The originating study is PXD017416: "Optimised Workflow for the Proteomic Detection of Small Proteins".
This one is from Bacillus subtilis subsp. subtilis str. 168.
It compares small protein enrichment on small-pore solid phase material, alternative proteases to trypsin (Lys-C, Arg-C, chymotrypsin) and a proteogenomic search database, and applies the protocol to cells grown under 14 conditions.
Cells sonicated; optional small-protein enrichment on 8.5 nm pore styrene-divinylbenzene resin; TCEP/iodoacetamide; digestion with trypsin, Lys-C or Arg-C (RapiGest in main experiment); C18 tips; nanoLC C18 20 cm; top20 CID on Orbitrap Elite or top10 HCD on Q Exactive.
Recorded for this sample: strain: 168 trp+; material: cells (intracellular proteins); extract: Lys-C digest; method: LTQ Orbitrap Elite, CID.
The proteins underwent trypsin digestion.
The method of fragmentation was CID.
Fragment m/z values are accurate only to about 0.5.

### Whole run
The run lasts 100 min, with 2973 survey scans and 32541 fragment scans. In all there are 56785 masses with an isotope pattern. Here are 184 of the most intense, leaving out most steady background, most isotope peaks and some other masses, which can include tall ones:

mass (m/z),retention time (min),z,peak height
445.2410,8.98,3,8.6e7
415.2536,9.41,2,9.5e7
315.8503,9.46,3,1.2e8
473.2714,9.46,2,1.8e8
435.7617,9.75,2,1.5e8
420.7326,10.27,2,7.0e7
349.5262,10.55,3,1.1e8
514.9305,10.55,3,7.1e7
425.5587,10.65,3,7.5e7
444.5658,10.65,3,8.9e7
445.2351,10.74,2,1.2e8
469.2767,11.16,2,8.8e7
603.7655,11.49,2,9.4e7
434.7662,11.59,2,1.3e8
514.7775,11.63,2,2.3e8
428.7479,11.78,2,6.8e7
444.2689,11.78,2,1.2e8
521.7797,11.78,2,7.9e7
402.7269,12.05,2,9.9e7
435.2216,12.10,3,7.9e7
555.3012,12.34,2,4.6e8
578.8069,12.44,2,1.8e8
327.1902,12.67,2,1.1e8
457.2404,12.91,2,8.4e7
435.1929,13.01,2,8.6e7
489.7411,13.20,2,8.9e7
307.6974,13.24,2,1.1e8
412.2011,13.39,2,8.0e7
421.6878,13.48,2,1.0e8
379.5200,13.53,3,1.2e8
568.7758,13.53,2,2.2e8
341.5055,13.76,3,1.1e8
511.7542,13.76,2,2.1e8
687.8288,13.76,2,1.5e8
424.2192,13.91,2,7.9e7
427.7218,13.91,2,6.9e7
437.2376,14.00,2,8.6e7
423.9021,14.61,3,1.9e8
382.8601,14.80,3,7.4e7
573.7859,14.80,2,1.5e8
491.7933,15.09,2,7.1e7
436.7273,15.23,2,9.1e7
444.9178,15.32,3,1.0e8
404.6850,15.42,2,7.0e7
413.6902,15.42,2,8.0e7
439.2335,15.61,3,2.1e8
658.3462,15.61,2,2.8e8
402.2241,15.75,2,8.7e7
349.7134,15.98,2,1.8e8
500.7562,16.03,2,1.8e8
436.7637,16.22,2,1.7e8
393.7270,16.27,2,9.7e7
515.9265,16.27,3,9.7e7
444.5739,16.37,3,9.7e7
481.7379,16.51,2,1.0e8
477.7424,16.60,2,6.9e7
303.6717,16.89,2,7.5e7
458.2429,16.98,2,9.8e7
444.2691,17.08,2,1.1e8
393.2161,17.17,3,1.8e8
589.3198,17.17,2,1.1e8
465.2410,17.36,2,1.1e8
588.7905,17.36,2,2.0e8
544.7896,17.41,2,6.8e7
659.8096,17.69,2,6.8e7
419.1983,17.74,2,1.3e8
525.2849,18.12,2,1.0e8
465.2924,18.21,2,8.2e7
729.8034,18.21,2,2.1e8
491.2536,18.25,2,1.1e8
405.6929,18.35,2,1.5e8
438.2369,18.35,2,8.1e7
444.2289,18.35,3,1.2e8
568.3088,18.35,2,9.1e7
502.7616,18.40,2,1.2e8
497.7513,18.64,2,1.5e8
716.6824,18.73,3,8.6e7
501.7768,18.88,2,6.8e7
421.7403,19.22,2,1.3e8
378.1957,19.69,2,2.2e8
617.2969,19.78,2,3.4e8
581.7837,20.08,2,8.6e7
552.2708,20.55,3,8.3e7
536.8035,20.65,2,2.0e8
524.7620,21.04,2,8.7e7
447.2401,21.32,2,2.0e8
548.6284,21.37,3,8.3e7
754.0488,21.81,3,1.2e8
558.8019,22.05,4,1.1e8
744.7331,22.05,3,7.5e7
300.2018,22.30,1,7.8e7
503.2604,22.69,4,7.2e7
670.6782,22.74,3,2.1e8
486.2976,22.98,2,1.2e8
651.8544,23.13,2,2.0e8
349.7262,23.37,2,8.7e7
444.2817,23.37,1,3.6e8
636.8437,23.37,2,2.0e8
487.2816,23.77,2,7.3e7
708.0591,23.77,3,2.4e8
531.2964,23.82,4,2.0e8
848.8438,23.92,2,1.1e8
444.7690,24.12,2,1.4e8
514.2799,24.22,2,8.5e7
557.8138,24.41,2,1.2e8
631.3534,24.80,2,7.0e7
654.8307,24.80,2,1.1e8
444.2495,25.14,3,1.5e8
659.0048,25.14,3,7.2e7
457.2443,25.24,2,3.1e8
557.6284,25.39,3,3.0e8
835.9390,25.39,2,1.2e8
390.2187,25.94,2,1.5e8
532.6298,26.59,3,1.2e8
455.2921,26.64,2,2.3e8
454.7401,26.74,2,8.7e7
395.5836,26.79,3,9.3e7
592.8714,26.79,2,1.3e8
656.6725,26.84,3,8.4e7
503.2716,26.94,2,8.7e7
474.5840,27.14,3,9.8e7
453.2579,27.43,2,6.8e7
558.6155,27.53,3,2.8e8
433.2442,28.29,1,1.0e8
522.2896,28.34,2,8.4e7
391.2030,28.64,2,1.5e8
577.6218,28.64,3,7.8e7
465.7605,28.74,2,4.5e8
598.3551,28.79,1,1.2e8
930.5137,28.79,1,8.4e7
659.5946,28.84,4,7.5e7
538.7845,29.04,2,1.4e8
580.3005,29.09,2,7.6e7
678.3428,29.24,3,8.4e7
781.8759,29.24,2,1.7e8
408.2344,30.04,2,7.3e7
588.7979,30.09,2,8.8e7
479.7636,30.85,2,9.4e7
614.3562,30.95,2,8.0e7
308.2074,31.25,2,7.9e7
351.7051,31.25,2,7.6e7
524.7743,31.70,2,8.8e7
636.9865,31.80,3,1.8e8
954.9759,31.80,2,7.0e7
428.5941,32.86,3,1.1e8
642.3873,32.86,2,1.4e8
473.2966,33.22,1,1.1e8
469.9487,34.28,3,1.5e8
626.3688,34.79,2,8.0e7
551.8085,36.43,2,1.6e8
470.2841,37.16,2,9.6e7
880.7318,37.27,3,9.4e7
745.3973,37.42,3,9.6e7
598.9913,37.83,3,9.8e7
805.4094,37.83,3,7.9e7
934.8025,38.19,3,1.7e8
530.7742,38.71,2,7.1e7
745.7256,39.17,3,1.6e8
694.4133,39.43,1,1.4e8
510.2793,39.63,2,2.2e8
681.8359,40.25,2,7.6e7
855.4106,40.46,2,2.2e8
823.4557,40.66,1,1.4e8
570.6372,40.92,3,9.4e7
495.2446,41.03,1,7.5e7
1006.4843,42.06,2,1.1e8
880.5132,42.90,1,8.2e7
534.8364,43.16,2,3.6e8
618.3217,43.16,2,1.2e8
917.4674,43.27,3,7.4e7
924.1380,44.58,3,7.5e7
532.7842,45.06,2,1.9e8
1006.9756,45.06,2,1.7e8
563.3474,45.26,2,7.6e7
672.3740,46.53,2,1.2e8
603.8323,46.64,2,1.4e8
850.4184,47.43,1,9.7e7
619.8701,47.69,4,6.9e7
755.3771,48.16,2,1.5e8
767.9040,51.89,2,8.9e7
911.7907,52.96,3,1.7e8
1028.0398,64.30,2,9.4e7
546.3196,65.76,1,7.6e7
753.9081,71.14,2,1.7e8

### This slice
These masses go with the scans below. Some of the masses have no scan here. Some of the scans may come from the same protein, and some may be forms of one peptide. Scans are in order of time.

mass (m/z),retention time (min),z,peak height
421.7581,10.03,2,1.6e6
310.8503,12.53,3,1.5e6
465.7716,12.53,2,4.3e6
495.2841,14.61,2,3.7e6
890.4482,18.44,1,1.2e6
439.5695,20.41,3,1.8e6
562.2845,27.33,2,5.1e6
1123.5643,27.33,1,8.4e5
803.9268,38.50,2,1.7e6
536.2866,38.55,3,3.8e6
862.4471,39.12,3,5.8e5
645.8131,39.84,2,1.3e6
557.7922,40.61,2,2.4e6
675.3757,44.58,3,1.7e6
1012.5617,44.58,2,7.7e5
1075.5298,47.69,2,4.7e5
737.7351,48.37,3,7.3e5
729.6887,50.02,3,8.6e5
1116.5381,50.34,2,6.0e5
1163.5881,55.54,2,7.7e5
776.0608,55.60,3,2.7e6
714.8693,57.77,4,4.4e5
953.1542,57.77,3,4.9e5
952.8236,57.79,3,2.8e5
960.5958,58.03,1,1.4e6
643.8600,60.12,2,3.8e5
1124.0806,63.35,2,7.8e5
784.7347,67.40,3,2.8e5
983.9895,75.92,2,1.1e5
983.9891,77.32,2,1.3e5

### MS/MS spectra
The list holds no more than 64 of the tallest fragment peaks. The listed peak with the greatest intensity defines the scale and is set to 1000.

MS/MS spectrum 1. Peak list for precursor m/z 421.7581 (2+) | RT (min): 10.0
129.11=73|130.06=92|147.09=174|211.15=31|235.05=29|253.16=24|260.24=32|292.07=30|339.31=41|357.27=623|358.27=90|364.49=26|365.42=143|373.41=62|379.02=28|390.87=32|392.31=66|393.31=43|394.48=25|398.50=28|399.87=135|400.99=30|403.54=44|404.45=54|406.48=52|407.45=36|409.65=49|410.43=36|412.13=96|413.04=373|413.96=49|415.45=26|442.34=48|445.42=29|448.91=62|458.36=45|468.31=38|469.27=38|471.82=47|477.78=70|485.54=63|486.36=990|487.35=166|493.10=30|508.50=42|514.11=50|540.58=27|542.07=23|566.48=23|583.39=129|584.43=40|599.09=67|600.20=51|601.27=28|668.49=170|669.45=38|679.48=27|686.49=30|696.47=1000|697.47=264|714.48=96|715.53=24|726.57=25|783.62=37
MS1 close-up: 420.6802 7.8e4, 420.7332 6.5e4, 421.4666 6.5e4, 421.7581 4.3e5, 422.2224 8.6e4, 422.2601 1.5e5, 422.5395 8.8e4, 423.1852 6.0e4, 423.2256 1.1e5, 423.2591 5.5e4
Explained peaks:
- 147.09: y1
- 260.24: y2
- 486.36: y4
- 686.49: y6
- 583.39: b5
- 696.47: b6
- 130.06: y1-NH3
- 679.48: b6-NH3
- 458.36: a4
- 357.27: y3 or b3
- 668.49: y6-H2O or a6
- 413.04: prec-H2O++
- 487.35: y4 M+1
- 584.43: b5 M+1
- 697.47: b6 M+1
Candidate: RVTEPLK (prob. 0.98)
Protein: 3-phosphoshikimate 1-carboxyvinyltransferase (aroA, P20691)

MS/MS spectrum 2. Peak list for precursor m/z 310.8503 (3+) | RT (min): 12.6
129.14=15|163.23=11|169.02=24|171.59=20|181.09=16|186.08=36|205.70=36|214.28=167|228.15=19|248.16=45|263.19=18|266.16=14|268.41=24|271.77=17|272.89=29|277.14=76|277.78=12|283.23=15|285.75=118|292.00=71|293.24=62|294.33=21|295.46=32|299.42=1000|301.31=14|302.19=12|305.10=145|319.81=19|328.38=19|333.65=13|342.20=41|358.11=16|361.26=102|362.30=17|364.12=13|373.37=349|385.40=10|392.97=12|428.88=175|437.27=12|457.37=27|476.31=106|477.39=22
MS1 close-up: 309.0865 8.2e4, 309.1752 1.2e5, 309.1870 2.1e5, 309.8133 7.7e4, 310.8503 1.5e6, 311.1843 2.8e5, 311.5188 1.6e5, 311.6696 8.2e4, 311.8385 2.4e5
Explained peaks:
- 248.16: y2
- 361.26: y3
- 476.31: y4
- 373.37: y6++
- 186.08: b2
- 285.75: b5++
- 169.02: b2-NH3
- 305.10: prec-H2O+++
- 362.30: y3 M+1
- 477.39: y4 M+1
Candidate: GQRIDLTK (prob. 0.99)
Protein: Stress response protein SCP2 (yceC, P81100) (or a close relative)

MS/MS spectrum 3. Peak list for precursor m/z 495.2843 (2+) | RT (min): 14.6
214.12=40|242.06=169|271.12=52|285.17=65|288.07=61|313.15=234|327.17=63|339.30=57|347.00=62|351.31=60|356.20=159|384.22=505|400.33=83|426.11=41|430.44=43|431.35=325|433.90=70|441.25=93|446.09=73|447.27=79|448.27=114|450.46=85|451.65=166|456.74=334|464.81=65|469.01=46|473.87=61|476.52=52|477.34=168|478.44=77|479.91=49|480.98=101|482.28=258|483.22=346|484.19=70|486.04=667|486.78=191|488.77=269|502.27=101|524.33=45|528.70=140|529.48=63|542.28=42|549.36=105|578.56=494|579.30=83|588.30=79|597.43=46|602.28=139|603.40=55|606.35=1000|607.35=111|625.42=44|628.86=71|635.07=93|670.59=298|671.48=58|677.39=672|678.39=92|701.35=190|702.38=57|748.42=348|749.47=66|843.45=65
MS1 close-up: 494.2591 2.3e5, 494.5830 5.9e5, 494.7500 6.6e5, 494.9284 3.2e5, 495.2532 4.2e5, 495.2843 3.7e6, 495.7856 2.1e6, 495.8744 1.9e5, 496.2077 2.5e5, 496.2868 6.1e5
Explained peaks:
- 448.27: y4
- 549.36: y5
- 606.35: y6
- 677.39: y7
- 339.30: y7++
- 748.42: y8
- 431.35: y9++
- 242.06: b3
- 313.15: b4
- 384.22: b5
- 441.25: b6
- 542.28: b7
- 588.30: y6-H2O
- 524.33: b7-H2O
- 625.42: b8-H2O
- 214.12: a3
- 285.17: a4
- 356.20: a5
- 486.04: prec-H2O++
- 607.35: y6 M+1
- 678.39: y7 M+1
- 749.47: y8 M+1
Candidate: GALAAGTTTVK (prob. 0.99)
Protein: 3-phosphoshikimate 1-carboxyvinyltransferase (aroA, P20691)

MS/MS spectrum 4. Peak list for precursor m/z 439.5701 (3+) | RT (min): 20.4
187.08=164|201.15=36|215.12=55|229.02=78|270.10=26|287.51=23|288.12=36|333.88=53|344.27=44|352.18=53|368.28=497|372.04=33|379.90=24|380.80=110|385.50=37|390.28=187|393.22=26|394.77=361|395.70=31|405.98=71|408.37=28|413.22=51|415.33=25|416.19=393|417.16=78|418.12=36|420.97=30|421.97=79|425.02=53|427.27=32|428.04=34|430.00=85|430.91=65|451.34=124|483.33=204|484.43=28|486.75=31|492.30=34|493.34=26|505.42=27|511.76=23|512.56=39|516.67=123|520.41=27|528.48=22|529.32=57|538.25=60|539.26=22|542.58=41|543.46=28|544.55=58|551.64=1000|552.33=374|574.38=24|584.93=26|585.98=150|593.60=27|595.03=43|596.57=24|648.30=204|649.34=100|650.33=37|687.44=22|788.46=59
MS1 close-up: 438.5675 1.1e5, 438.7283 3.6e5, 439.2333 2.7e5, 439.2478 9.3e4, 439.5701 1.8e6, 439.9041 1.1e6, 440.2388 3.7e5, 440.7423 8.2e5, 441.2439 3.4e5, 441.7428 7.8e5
Explained peaks:
- 416.19: y4
- 529.32: y5
- 390.28: y7++
- 483.33: y9++
- 551.64: y10++
- 368.28: y10+++
- 215.12: b2
- 352.18: b3
- 538.25: b5
- 788.46: b7
- 394.77: b7++
- 451.34: b8++
- 585.98: b11++
- 648.30: y6-H2O
- 187.08: a2
- 417.16: y4 M+1
- 539.26: b5 M+1
- 649.34: y6-H2O M+1
Candidate: TLHGEIHIPGDK (prob. 0.99)
Protein: 3-phosphoshikimate 1-carboxyvinyltransferase (aroA, P20691)

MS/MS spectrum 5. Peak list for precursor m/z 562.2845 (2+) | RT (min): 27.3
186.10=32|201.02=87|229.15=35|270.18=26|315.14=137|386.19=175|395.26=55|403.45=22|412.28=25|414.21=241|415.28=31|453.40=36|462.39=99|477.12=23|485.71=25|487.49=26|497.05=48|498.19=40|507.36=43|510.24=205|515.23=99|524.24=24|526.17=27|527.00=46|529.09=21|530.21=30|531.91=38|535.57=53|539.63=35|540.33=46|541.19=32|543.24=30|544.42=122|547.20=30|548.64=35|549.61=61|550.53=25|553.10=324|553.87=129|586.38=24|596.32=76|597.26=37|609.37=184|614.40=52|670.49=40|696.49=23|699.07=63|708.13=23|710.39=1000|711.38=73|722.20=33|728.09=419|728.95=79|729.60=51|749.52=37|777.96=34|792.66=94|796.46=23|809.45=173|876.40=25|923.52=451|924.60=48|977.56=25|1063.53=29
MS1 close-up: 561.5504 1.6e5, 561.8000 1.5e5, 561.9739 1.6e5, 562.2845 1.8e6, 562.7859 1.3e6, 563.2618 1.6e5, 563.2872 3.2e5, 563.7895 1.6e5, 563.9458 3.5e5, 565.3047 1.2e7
Explained peaks:
- 395.26: y3
- 510.24: y4
- 609.37: y5
- 710.39: y6
- 809.45: y7
- 923.52: y8
- 462.39: y8++
- 201.02: b2
- 315.14: b3
- 414.21: b4
- 515.23: b5
- 614.40: b6
- 876.40: b8
- 977.56: b9
- 596.32: b6-H2O
- 386.19: a4
- 586.38: a6
- 553.10: prec-H2O++
- 415.28: b4 M+1
- 924.60: y8 M+1
Candidate: AENVTVDFTK (prob. 0.99)
Protein: Dihydrolipoyl dehydrogenase (pdhD, P21880)

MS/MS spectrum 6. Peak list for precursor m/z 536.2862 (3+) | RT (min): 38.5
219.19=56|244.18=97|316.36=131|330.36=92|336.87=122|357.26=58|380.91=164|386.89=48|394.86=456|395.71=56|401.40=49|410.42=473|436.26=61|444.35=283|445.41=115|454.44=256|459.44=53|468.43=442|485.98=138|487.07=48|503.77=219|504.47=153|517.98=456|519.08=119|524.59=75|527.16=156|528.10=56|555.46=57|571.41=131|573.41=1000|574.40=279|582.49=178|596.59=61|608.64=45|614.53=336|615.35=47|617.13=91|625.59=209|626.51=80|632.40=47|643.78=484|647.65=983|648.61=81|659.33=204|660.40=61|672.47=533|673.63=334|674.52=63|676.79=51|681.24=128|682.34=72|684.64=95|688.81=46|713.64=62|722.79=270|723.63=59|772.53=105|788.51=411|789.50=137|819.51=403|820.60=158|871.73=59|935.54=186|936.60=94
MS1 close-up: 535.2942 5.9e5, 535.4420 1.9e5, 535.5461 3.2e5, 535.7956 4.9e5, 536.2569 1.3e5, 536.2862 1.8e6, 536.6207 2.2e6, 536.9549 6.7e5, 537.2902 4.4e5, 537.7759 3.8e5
Explained peaks:
- 244.18: y2
- 357.26: y3
- 444.35: y4
- 573.41: y5
- 672.47: y6
- 336.87: y6++
- 819.51: y7
- 410.42: y7++
- 722.79: y12++
- 659.33: b5
- 330.36: b5++
- 788.51: b6
- 394.86: b6++
- 935.54: b7
- 468.43: b7++
- 517.98: b8++
- 582.49: b9++
- 555.46: y5-H2O
- 401.40: y7-H2O++
- 459.44: b7-H2O++
- 445.41: y4 M+1
- 574.40: y5 M+1
- 660.40: b5 M+1
- 789.50: b6 M+1
- 820.60: y7 M+1
- 936.60: b7 M+1
Candidate: YPREIEFVESLPK (prob. 0.99)
Protein: Uncharacterized acyl--CoA ligase YtcI (ytcI, C0SPB0)

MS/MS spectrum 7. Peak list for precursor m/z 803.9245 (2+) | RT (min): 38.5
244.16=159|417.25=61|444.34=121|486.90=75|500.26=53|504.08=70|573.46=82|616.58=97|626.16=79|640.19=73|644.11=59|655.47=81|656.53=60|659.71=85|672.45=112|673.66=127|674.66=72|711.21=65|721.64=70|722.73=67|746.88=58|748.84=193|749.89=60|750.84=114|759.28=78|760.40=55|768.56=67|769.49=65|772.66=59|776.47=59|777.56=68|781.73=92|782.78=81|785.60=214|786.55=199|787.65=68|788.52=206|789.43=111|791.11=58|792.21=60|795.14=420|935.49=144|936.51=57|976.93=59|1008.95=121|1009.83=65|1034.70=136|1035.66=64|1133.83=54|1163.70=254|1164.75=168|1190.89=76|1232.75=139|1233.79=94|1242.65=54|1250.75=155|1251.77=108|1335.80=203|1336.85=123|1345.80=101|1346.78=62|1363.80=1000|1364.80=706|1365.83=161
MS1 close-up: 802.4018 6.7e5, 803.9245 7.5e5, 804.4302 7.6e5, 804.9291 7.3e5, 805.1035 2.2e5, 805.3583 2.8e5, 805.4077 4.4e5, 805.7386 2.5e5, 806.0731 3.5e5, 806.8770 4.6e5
Same neutral mass as scan 6, at another charge and at about the same time. Shared peaks include scan 6's b6, b7, y4, y5 and y6.
Explained peaks:
- 444.34: y4
- 573.46: y5
- 672.45: y6
- 417.25: b3
- 788.52: b6
- 935.49: b7
- 1034.70: b8
- 1163.70: b9
- 1250.75: b10
- 1363.80: b11
- 655.47: y6-NH3
- 1232.75: b10-H2O
- 1345.80: b11-H2O
- 1335.80: a11
- 244.16: y2 or b2-NH3
- 795.14: prec-H2O++
- 789.43: b6 M+1
- 936.51: b7 M+1
- 1035.66: b8 M+1
- 1164.75: b9 M+1
- 1233.79: b10-H2O M+1
- 1251.77: b10 M+1
- 1364.80: b11 M+1
Candidate: YPREIEFVESLPK (prob. 0.99)
Protein: Uncharacterized acyl--CoA ligase YtcI (ytcI, C0SPB0)

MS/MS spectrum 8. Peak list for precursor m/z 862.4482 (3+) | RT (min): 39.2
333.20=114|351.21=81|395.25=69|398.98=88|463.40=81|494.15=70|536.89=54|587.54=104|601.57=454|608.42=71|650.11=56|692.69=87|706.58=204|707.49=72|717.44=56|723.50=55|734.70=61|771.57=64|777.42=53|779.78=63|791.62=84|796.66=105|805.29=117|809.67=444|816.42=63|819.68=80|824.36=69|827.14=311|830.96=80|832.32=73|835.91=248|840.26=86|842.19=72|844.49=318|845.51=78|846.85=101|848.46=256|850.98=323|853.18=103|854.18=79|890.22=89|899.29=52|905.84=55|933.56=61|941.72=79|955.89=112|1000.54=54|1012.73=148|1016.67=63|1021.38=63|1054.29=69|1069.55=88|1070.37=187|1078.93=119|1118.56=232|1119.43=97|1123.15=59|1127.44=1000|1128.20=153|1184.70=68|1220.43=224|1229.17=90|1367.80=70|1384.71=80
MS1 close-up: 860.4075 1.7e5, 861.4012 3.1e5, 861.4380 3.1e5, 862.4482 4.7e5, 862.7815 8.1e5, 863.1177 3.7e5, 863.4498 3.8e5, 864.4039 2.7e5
Explained peaks:
- 333.20: y3
- 1384.71: y13
- 692.69: y13++
- 830.96: y15++
- 1123.15: y20++
- 796.66: b7
- 398.98: b7++
- 463.40: b8++
- 536.89: b9++
- 601.57: b10++
- 650.11: b11++
- 706.58: b12++
- 791.62: b14++
- 848.46: b15++
- 899.29: b16++
- 955.89: b17++
- 1012.73: b18++
- 1069.55: b19++
- 1127.44: b20++
- 1220.43: b22++
- 1367.80: y13-NH3
- 1184.70: b10-NH3
- 890.22: b16-H2O++ or y8
- 1118.56: b20-NH3++ or b20-H2O++
Candidate: IARAIRDEFEPIGLNTLNNN[Deamidated]GQ[Deamidated]K (prob. 0.50); else IARAIRDEFEPIGLNTLNN[Deamidated]N[Deamidated]GQK (prob. 0.20); else IARAIRDEFEPIGLNTLN[Deamidated]NN[Deamidated]GQK (prob. 0.15)
Positional isomers that this scan does not fully resolve.
Protein: HIT family protein (hinT, A0AAP2M0A7)

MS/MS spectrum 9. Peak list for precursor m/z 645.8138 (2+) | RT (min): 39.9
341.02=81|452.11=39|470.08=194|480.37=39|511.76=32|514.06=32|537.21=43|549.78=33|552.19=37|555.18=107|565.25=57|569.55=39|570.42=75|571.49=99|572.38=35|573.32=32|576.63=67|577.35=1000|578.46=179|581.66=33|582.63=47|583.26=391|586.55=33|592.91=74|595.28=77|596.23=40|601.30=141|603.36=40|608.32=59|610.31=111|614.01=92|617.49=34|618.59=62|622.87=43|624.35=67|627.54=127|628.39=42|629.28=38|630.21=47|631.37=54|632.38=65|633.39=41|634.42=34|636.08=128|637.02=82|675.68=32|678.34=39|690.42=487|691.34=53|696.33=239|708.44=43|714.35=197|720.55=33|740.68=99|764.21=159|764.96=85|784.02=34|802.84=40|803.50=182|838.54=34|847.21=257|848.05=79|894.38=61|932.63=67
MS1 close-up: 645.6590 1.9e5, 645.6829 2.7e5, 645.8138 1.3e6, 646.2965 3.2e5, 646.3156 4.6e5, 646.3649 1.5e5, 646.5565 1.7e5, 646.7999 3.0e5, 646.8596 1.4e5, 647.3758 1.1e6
Explained peaks:
- 480.37: y4
- 577.35: y5
- 690.42: y6
- 803.50: y7
- 932.63: y8
- 601.30: b6
- 714.35: b7
- 341.02: b4-H2O
- 470.08: b5-H2O
- 583.26: b6-H2O
- 696.33: b7-H2O
- 578.46: y5 M+1
- 691.34: y6 M+1
Candidate: EGGDEILPGFEK (prob. 0.99)
Protein: Dihydrolipoyl dehydrogenase (pdhD, P21880)

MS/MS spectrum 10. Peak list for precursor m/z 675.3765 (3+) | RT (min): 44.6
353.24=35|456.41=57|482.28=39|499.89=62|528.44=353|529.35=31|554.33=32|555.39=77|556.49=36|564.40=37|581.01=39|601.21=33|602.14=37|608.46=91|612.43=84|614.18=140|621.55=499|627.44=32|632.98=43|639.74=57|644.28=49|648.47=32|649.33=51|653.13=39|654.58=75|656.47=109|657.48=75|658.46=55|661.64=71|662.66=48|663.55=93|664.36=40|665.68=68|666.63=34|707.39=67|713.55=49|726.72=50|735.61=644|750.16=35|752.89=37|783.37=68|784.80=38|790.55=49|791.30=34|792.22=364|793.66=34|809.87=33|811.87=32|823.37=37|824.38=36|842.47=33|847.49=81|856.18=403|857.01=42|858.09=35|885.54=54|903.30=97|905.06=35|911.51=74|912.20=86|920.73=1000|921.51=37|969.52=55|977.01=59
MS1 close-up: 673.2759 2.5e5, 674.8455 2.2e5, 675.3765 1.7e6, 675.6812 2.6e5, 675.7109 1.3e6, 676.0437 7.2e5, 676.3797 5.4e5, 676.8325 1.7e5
Explained peaks:
- 456.41: y4
- 612.43: y6
- 713.55: y7
- 528.44: y10++
- 621.55: y11++
- 792.22: y14++
- 856.18: y15++
- 920.73: y16++
- 614.18: y16+++
- 969.52: b8
- 656.47: b11++
- 735.61: y13++ or b13++
Candidate: AIEQLEVWGERTGVPVIK (prob. 0.99)
Protein: Signal recognition particle receptor FtsY (ftsY, P51835)

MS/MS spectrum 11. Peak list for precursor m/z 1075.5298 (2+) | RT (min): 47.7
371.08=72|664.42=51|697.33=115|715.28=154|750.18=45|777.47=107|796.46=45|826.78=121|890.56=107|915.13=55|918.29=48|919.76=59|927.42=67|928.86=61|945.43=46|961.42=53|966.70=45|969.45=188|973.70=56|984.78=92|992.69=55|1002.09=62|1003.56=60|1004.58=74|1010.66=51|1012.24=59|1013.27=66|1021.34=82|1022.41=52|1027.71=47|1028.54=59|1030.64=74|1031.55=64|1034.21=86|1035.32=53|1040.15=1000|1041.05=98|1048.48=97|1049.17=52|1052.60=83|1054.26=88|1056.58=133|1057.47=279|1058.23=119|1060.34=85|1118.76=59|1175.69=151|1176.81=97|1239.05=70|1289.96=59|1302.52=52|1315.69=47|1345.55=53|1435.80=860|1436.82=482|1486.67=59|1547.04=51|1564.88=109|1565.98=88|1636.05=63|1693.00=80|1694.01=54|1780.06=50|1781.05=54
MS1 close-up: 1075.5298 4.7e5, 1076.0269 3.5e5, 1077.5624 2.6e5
Explained peaks:
- 664.42: y6
- 777.47: y7
- 890.56: y8
- 1003.56: y9
- 1118.76: y10
- 1175.69: y11
- 1435.80: y13
- 1564.88: y14
- 1693.00: y16
- 1780.06: y17
- 371.08: b4
- 715.28: b8
- 1486.67: b15
- 697.33: b8-H2O
- 1176.81: y11 M+1
- 1436.82: y13 M+1
- 1565.98: y14 M+1
- 1694.01: y16 M+1
- 1781.05: y17 M+1
Candidate: PSADSGAEPYGDLIIETSSLK (prob. 0.99)
Protein: 3-phosphoshikimate 1-carboxyvinyltransferase (aroA, P20691)

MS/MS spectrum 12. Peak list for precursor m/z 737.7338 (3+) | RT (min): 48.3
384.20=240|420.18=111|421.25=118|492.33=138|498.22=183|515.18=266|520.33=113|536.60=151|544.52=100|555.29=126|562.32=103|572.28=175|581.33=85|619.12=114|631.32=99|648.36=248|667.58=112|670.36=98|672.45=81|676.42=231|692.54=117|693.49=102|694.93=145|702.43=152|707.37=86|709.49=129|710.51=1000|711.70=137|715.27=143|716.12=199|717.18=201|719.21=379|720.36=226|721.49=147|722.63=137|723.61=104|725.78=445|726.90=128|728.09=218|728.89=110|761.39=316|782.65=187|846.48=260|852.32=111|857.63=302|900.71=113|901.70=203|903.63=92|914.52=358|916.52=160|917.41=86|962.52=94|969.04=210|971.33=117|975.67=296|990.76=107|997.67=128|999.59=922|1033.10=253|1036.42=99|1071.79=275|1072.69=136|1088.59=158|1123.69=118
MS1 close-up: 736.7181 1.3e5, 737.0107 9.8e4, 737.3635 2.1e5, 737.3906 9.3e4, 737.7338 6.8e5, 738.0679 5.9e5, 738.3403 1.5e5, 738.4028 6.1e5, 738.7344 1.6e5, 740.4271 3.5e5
Explained peaks:
- 520.33: y5
- 648.36: y6
- 761.39: y7
- 1088.59: y10
- 857.63: y16++
- 914.52: y17++
- 999.59: y19++
- 384.20: b4
- 498.22: b5
- 1123.69: b11
- 562.32: b11++
- 619.12: b12++
- 676.42: b13++
- 725.78: b14++
- 782.65: b15++
- 846.48: b16++
- 903.63: b17++
- 969.04: b18++
- 997.67: b19++
- 1033.10: b20++
- 631.32: y6-NH3
Candidate: NVGLNPTRTGIIDVLQNMGAK (prob. 0.99)
Protein: 3-phosphoshikimate 1-carboxyvinyltransferase (aroA, P20691)

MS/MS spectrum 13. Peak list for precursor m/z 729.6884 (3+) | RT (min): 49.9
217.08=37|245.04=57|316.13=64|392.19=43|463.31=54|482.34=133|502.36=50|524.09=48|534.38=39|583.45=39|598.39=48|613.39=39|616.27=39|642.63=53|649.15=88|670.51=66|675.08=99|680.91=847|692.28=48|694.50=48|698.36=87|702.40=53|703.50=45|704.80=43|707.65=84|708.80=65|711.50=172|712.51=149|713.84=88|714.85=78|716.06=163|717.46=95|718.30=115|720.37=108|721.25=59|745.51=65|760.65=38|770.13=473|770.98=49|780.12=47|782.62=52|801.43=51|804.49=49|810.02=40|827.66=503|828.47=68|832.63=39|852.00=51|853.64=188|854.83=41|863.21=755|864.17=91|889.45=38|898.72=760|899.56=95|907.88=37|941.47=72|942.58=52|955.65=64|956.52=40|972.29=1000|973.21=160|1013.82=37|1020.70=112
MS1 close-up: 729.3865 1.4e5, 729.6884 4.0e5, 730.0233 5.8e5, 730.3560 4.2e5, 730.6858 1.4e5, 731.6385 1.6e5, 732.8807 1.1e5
Explained peaks:
- 482.34: y4
- 698.36: y6
- 941.47: y8
- 770.13: y14++
- 827.66: y15++
- 863.21: y16++
- 898.72: y17++
- 972.29: y18++
- 1020.70: y19++
- 392.19: b3
- 463.31: b4
- 534.38: b5
- 680.91: b13++
- 745.51: b14++
- 853.64: b16++
- 955.65: b18++
- 942.58: y8 M+1
Candidate: FPFAAN[Deamidated]GRALSLNETDGFMK (prob. 0.85)
Protein: Dihydrolipoyl dehydrogenase (pdhD, P21880)

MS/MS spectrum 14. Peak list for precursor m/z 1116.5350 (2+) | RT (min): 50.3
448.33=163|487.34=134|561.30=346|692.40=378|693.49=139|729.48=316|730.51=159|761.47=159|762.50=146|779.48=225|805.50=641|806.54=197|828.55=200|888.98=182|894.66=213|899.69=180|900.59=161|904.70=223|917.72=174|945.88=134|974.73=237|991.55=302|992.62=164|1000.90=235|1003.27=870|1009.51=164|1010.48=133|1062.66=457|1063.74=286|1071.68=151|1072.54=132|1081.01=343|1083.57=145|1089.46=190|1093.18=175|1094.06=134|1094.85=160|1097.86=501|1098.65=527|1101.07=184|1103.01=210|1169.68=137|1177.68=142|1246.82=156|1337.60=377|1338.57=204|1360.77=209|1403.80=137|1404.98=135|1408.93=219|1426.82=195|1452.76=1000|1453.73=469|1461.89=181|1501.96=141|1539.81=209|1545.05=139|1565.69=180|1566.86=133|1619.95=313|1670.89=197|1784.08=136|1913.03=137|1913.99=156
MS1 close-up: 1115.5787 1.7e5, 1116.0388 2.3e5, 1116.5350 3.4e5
Explained peaks:
- 448.33: y4
- 561.30: y5
- 692.40: y6
- 805.50: y7
- 991.55: y9
- 1062.66: y10
- 1177.68: y11
- 1337.60: y12
- 1452.76: y13
- 1565.69: y14
- 888.98: y16++
- 917.72: y17++
- 974.73: y19++
- 1003.27: y20++
- 779.48: b9
- 894.66: b10
- 1169.68: b12
- 1426.82: b15
- 1539.81: b16
- 1670.89: b17
- 1784.08: b18
- 1913.03: b19
- 761.47: b9-H2O
- 693.49: y6 M+1
- 806.54: y7 M+1
- 992.62: y9 M+1
- 1063.74: y10 M+1
- 1338.57: y12 M+1
- 1453.73: y13 M+1
- 1566.86: y14 M+1
- 1913.99: b19 M+1
Candidate: LLGGGGPNIDC[Carbamidomethyl]DASVLMLEN[Deamidated]GK as its M+1 isotope (prob. 0.90)
Protein: Stress response protein SCP2 (yceC, P81100)

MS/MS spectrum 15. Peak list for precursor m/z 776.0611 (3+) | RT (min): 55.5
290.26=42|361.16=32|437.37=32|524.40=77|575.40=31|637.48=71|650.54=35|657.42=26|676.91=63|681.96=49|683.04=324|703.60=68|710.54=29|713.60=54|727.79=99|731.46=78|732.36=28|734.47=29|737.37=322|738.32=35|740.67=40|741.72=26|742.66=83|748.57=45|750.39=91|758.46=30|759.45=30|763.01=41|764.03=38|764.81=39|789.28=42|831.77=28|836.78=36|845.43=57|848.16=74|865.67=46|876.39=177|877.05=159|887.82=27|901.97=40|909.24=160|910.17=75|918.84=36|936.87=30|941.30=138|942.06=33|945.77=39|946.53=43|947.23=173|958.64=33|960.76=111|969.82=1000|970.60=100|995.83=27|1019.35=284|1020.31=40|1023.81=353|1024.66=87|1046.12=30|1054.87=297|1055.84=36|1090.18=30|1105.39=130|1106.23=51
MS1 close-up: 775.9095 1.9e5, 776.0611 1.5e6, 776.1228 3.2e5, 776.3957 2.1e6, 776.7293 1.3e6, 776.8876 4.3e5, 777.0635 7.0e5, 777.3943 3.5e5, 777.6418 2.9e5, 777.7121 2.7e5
Explained peaks:
- 437.37: y3
- 524.40: y4
- 637.48: y5
- 750.39: y6
- 865.67: y7
- 740.67: y12++
- 848.16: y14++
- 876.39: y15++
- 941.30: y16++
- 969.82: y17++
- 1019.35: y18++
- 1054.87: y19++
- 1090.18: y20++
- 290.26: b3
- 575.40: b6
- 1023.81: b19++
- 1105.39: b20++
- 737.37: b20+++
- 960.76: y17-H2O++
- 683.04: y11++ or b19+++
Candidate: FAAVGEGTNDTRLEDIISRYV (prob. 0.99)
Protein: Stress response protein SCP2 (yceC, P81100)

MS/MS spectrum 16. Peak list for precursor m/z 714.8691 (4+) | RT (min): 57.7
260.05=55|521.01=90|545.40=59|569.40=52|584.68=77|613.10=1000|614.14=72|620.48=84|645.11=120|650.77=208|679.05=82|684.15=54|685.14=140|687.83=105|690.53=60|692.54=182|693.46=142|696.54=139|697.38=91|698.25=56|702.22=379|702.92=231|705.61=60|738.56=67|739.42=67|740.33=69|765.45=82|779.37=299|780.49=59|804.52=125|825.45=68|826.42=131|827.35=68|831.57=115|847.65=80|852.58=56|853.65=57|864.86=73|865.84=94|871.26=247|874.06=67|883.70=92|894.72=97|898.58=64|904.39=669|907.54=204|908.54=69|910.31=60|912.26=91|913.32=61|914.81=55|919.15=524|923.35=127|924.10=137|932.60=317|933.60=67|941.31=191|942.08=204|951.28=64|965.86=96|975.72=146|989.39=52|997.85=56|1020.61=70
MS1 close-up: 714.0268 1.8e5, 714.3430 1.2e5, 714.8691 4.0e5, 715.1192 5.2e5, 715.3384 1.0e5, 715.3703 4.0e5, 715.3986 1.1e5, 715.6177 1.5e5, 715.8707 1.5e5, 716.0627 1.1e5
Explained peaks:
- 545.40: y5
- 692.54: y6
- 779.37: y7
- 907.54: y8
- 1020.61: y9
- 620.48: b11++
- 685.14: b12++
- 826.42: b15++
- 883.70: b16++
- 919.15: b17++
- 613.10: b17+++
- 975.72: b18++
- 650.77: b18+++
- 804.52: b22+++
- 871.26: b24+++
- 904.39: b25+++
- 780.49: y7 M+1
- 908.54: y8 M+1
Candidate: NRDDGRVEILAEGPENALQSFVEAVK (prob. 0.99)
Protein: Acylphosphatase (acyP, O35031)

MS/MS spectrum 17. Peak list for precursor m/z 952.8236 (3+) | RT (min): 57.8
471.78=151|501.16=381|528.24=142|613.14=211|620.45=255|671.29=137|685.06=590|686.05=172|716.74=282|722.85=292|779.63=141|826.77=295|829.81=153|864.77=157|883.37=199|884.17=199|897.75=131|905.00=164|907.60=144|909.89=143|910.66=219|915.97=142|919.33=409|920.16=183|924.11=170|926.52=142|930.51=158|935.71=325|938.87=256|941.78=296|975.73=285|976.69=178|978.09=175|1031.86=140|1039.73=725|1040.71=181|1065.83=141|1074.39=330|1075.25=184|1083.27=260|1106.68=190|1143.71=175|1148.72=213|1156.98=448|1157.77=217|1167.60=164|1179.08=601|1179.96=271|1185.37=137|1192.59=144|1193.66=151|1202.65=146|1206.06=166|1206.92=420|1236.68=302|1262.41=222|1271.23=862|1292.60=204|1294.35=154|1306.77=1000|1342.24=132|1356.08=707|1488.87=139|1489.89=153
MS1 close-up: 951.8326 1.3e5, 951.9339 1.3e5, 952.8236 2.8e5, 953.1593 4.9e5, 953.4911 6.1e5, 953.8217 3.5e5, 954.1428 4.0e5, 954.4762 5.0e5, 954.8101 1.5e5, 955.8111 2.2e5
Same neutral mass as scan 16, at another charge and at about the same time. Shared peaks include that scan's b12++, b15++, b16++, b17++, b17+++, b18++, y7 and y8.
Explained peaks:
- 779.63: y7
- 907.60: y8
- 1488.87: y14
- 1179.08: y22++
- 501.16: b4
- 471.78: b8++
- 620.45: b11++
- 685.06: b12++
- 826.77: b15++
- 883.37: b16++
- 919.33: b17++
- 613.14: b17+++
- 975.73: b18++
- 1039.73: b19++
- 1083.27: b20++
- 1156.98: b21++
- 1206.06: b22++
- 1356.08: b25++
- 528.24: b9++ or y5-NH3
- 1489.89: y14 M+1
Candidate: NRDDGRVEILAEGPENALQSFVEAVK (prob. 0.99)
Protein: Acylphosphatase (acyP, O35031)

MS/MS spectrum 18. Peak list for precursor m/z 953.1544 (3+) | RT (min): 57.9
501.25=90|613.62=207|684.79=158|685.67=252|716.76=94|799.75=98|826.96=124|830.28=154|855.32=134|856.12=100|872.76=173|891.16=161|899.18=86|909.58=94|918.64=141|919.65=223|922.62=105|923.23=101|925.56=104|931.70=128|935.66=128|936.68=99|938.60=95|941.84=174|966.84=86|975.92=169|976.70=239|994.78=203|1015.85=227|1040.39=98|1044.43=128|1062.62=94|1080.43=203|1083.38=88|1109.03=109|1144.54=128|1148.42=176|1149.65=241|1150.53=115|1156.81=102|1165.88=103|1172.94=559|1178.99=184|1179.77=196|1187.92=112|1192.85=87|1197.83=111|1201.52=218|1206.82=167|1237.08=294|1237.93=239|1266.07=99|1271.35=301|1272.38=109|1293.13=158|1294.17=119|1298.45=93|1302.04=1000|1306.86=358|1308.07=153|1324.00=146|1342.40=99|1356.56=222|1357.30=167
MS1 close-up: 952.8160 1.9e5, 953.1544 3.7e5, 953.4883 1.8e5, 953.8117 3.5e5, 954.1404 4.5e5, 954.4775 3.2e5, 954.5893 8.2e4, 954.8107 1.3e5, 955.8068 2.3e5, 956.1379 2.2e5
Relative to scan 17, this peptide measures about 0.99 Da heavier. Shared peaks include scan 17's b4, b17++ and b18++.
Explained peaks:
- 501.25: b4
- 919.65: b17++
- 975.92: b18++
- 1271.35: b23++
- 1306.86: b24++
- 1206.82: b22++ or y11
Candidate: NRDDGRVEILAEGPEN[Deamidated]ALQSFVEAVK (prob. 0.55); else NRDDGRVEILAEGPENALQ[Deamidated]SFVEAVK (prob. 0.10)
Positional isomers that this scan does not fully resolve.
Protein: Acylphosphatase (acyP, O35031), if the peptide is right

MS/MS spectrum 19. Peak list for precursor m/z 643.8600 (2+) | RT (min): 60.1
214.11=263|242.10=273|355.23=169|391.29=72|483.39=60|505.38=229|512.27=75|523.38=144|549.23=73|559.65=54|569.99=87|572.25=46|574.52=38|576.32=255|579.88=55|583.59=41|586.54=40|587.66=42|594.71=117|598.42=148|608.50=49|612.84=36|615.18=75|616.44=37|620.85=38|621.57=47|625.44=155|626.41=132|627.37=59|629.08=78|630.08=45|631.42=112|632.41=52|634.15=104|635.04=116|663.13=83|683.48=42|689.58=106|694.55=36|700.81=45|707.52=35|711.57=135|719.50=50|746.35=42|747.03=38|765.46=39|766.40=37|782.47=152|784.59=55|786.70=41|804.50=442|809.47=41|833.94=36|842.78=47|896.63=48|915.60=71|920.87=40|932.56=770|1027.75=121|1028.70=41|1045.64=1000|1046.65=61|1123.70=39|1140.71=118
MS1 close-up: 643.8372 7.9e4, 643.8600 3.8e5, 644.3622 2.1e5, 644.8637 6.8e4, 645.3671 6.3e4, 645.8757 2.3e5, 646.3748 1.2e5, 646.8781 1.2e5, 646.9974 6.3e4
Explained peaks:
- 391.29: y3
- 505.38: y4
- 576.32: y5
- 689.58: y6
- 804.50: y7
- 932.56: y8
- 1045.64: y9
- 523.38: y9++
- 579.88: y10++
- 242.10: b2
- 355.23: b3
- 483.39: b4
- 598.42: b5
- 711.57: b6
- 782.47: b7
- 896.63: b8
- 1140.71: b10
- 915.60: y8-NH3
- 765.46: b7-NH3
- 1123.70: b10-NH3
- 214.11: a2
- 683.48: a6
- 635.04: prec-H2O++
- 1046.65: y9 M+1
Candidate: [Carbamidomethyl]-ALIQDIANMLK (prob. 0.70)
Protein: Uncharacterized protein YlbA (ylbA, O34743), if the peptide is right

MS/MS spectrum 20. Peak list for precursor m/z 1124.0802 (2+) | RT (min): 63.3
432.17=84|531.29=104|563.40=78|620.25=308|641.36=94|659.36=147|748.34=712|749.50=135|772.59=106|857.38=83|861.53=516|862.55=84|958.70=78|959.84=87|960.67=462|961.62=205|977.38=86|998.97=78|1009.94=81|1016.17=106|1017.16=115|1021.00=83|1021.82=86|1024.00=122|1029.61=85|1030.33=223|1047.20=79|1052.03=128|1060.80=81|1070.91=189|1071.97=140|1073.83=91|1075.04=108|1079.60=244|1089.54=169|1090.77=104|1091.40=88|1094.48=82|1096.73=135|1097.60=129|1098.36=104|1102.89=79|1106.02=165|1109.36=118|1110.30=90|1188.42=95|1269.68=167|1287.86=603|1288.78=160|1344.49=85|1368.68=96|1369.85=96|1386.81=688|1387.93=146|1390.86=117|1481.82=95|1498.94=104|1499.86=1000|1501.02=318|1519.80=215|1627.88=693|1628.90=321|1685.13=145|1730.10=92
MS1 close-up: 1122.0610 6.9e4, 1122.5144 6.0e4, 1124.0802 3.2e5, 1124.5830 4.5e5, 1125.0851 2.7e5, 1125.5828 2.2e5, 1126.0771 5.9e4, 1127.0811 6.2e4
Explained peaks:
- 563.40: y6
- 620.25: y7
- 748.34: y9
- 861.53: y10
- 960.67: y11
- 1390.86: y15
- 1519.80: y16
- 1730.10: y18
- 857.38: b8
- 958.70: b9
- 1287.86: b12
- 1386.81: b13
- 1499.86: b14
- 1627.88: b16
- 1685.13: b17
- 1269.68: b12-H2O
- 1368.68: b13-H2O
- 1481.82: b14-H2O
- 1073.83: y12 or b10
- 749.50: y9 M+1
- 862.55: y10 M+1
- 961.62: y11 M+1
- 1288.78: b12 M+1
- 1369.85: b13-H2O M+1
- 1387.93: b13 M+1
- 1501.02: b14 M+1
- 1628.90: b16 M+1
Candidate: VVGDFPIETDTLVIGAGPGGYVA (prob. 0.90)
Protein: Dihydrolipoyl dehydrogenase (pdhD, P21880)

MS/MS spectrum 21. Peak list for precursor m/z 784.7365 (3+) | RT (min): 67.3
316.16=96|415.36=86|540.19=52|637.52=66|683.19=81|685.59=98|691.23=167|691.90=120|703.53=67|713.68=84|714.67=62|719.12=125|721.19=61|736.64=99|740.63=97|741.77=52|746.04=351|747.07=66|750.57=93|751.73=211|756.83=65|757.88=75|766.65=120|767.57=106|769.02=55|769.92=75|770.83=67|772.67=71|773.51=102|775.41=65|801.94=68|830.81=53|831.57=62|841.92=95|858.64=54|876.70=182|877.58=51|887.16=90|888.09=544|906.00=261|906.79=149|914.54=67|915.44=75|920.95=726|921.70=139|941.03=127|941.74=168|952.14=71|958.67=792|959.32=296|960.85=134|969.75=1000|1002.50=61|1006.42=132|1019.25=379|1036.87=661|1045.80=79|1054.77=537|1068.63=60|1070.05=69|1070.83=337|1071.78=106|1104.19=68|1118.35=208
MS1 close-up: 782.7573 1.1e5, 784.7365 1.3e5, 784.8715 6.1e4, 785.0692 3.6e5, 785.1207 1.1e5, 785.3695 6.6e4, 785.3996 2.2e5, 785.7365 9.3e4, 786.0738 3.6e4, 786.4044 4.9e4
Compared with scan 15, this peptide measures about 26.03 Da heavier. Recurring here: that scan's y5, y6, y12++, y15++, y16++, y17++, y18++ and y19++. Shifted by that mass, divided by the ion's charge: scan 15's b3 to 316.16, b19++ to 1036.87, b20++ to 1118.35, b20+++ to 746.04.
Explained peaks:
- 637.52: y5
- 750.57: y6
- 683.19: y11++
- 740.63: y12++
- 876.70: y15++
- 941.03: y16++
- 969.75: y17++
- 1019.25: y18++
- 1054.77: y19++
- 316.16: b3
- 415.36: b4
- 801.94: b15++
- 858.64: b16++
- 958.67: b18++
- 1036.87: b19++
- 1118.35: b20++
- 746.04: b20+++
- 906.00: b17-H2O++
Candidate: [Delta:H(2)C(2)]-FAAVGEGTNDTRLEDIISRYV (prob. 0.85)
Protein: Stress response protein SCP2 (yceC, P81100)

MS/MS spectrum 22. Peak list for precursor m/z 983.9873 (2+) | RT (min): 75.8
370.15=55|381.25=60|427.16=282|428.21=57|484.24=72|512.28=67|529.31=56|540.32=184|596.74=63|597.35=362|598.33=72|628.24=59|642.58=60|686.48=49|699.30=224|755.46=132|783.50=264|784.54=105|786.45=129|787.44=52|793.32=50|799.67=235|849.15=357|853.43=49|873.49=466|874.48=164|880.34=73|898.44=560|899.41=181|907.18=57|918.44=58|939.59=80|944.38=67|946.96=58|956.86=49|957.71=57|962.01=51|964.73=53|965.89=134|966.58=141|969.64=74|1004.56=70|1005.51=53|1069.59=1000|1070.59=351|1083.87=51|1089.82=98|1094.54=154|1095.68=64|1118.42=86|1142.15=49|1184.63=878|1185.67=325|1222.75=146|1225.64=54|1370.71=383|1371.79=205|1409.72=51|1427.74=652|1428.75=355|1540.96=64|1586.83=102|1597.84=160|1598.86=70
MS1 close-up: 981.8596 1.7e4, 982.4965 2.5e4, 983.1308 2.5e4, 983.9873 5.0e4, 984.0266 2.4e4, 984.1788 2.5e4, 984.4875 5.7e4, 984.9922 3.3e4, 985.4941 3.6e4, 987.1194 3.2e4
Explained peaks:
- 381.25: y3
- 642.58: y6
- 699.30: y7
- 786.45: y8
- 873.49: y9
- 1069.59: y11
- 1184.63: y12
- 1370.71: y13
- 1427.74: y14
- 1597.84: y16
- 799.67: y16++
- 849.15: y17++
- 370.15: b3
- 427.16: b4
- 540.32: b5
- 597.35: b6
- 783.50: b7
- 898.44: b8
- 1094.54: b10
- 1586.83: b16
- 1409.72: y14-H2O
- 755.46: a7
- 428.21: b4 M+1
- 598.33: b6 M+1
- 784.54: b7 M+1
- 787.44: y8 M+1
- 874.48: y9 M+1
- 899.41: b8 M+1
- 1070.59: y11 M+1
- 1095.68: b10 M+1
- 1185.67: y12 M+1
- 1371.79: y13 M+1
- 1428.75: y14 M+1
- 1598.86: y16 M+1
Candidate: [Delta:H(2)C(2)]-LMVGLGWDPVSSGGGFFSK (prob. 0.90)
Protein: Stress response protein SCP2 (yceC, P81100)

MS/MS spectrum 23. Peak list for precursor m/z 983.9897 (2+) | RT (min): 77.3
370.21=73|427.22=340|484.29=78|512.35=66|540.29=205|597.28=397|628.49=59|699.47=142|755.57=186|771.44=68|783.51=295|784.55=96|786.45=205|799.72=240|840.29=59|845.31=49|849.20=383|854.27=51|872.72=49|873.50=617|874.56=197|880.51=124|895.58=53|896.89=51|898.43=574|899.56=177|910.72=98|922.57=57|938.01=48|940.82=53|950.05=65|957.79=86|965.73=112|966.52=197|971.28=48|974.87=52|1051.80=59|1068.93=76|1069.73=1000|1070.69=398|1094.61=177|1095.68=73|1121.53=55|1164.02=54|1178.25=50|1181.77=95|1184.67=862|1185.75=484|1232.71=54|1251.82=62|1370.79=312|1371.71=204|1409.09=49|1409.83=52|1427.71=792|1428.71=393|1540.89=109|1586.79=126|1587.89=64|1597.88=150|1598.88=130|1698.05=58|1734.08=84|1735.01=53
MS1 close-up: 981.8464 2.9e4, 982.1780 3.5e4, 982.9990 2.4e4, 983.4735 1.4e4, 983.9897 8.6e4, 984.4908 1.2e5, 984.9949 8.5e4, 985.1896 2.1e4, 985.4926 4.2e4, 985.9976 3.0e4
Same precursor as scan 22. Shared peaks include scan 22's y9, y11, y12, y13, y14, y16, y16++ and y17++.
Explained peaks:
- 699.47: y7
- 786.45: y8
- 873.50: y9
- 1069.73: y11
- 1184.67: y12
- 1370.79: y13
- 1427.71: y14
- 1540.89: y15
- 1597.88: y16
- 799.72: y16++
- 849.20: y17++
- 370.21: b3
- 427.22: b4
- 540.29: b5
- 597.28: b6
- 783.51: b7
- 898.43: b8
- 1094.61: b10
- 1181.77: b11
- 1586.79: b16
- 1734.08: b17
- 1409.83: y14-H2O
- 880.51: b8-H2O
- 512.35: a5
- 755.57: a7
- 784.55: b7 M+1
- 874.56: y9 M+1
- 899.56: b8 M+1
- 1070.69: y11 M+1
- 1095.68: b10 M+1
- 1185.75: y12 M+1
- 1371.71: y13 M+1
- 1428.71: y14 M+1
- 1587.89: b16 M+1
- 1598.88: y16 M+1
- 1735.01: b17 M+1
Candidate: [Delta:H(2)C(2)]-LMVGLGWDPVSSGGGFFSK (prob. 0.90)
Protein: Stress response protein SCP2 (yceC, P81100)

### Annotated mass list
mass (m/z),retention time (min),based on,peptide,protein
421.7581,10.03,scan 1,RVTEPLK,aroA
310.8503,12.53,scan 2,GQRIDLTK,yceC (or a close relative)
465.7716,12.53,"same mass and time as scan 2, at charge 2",GQRIDLTK,yceC (or a close relative)
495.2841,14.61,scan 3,GALAAGTTTVK,aroA
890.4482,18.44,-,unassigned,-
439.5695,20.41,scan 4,TLHGEIHIPGDK,aroA
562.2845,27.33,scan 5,AENVTVDFTK,pdhD
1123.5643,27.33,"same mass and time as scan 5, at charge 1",AENVTVDFTK,pdhD
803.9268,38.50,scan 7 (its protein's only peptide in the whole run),YPREIEFVESLPK,ytcI (rests on one peptide)
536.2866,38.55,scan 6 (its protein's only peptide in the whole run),YPREIEFVESLPK,ytcI (rests on one peptide)
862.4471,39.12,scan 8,IARAIRDEFEPIGLNTLNNN[Deamidated]GQ[Deamidated]K (site uncertain),hinT
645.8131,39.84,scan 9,EGGDEILPGFEK,pdhD
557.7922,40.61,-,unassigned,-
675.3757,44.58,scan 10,AIEQLEVWGERTGVPVIK,ftsY
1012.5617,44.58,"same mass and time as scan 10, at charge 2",AIEQLEVWGERTGVPVIK,ftsY
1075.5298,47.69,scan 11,PSADSGAEPYGDLIIETSSLK,aroA
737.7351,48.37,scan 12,NVGLNPTRTGIIDVLQNMGAK,aroA
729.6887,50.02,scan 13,FPFAAN[Deamidated]GRALSLNETDGFMK,pdhD
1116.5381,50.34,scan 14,LLGGGGPNIDC[Carbamidomethyl]DASVLMLEN[Deamidated]GK as its M+1 isotope,yceC
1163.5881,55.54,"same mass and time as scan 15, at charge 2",FAAVGEGTNDTRLEDIISRYV,yceC
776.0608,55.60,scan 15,FAAVGEGTNDTRLEDIISRYV,yceC
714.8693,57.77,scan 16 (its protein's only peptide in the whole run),NRDDGRVEILAEGPENALQSFVEAVK,acyP (rests on one peptide)
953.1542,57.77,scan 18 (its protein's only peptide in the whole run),NRDDGRVEILAEGPEN[Deamidated]ALQSFVEAVK (uncertain),"acyP, if the peptide is right (rests on one peptide)"
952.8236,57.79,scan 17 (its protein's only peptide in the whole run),NRDDGRVEILAEGPENALQSFVEAVK,acyP (rests on one peptide)
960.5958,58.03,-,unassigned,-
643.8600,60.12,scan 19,[Carbamidomethyl]-ALIQDIANMLK (uncertain),"ylbA, if the peptide is right"
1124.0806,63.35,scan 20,VVGDFPIETDTLVIGAGPGGYVA,pdhD
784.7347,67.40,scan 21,[Delta:H(2)C(2)]-FAAVGEGTNDTRLEDIISRYV,yceC
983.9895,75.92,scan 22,[Delta:H(2)C(2)]-LMVGLGWDPVSSGGGFFSK,yceC
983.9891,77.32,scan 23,[Delta:H(2)C(2)]-LMVGLGWDPVSSGGGFFSK,yceC

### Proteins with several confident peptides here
- Scans 1, 3, 4, 11 and 12: 5 peptides of 3-phosphoshikimate 1-carboxyvinyltransferase (aroA, P20691). These scans cover residues 8-19, 29-39, 123-129, 253-273 and 278-298 of its 428 residues.
- Scans 2, 14, 15, 21, 22 and 23: 4 peptides of Stress response protein SCP2 (yceC, P81100). These scans cover residues 8-15, 23-63 and 179-199 of its 199 residues. 1 of the peptides could also come from a close relative.
- Scans 5, 9, 13 and 20: 4 peptides of Dihydrolipoyl dehydrogenase (pdhD, P21880). These scans cover residues 2-24, 78-87, 206-217 and 381-400 of its 470 residues.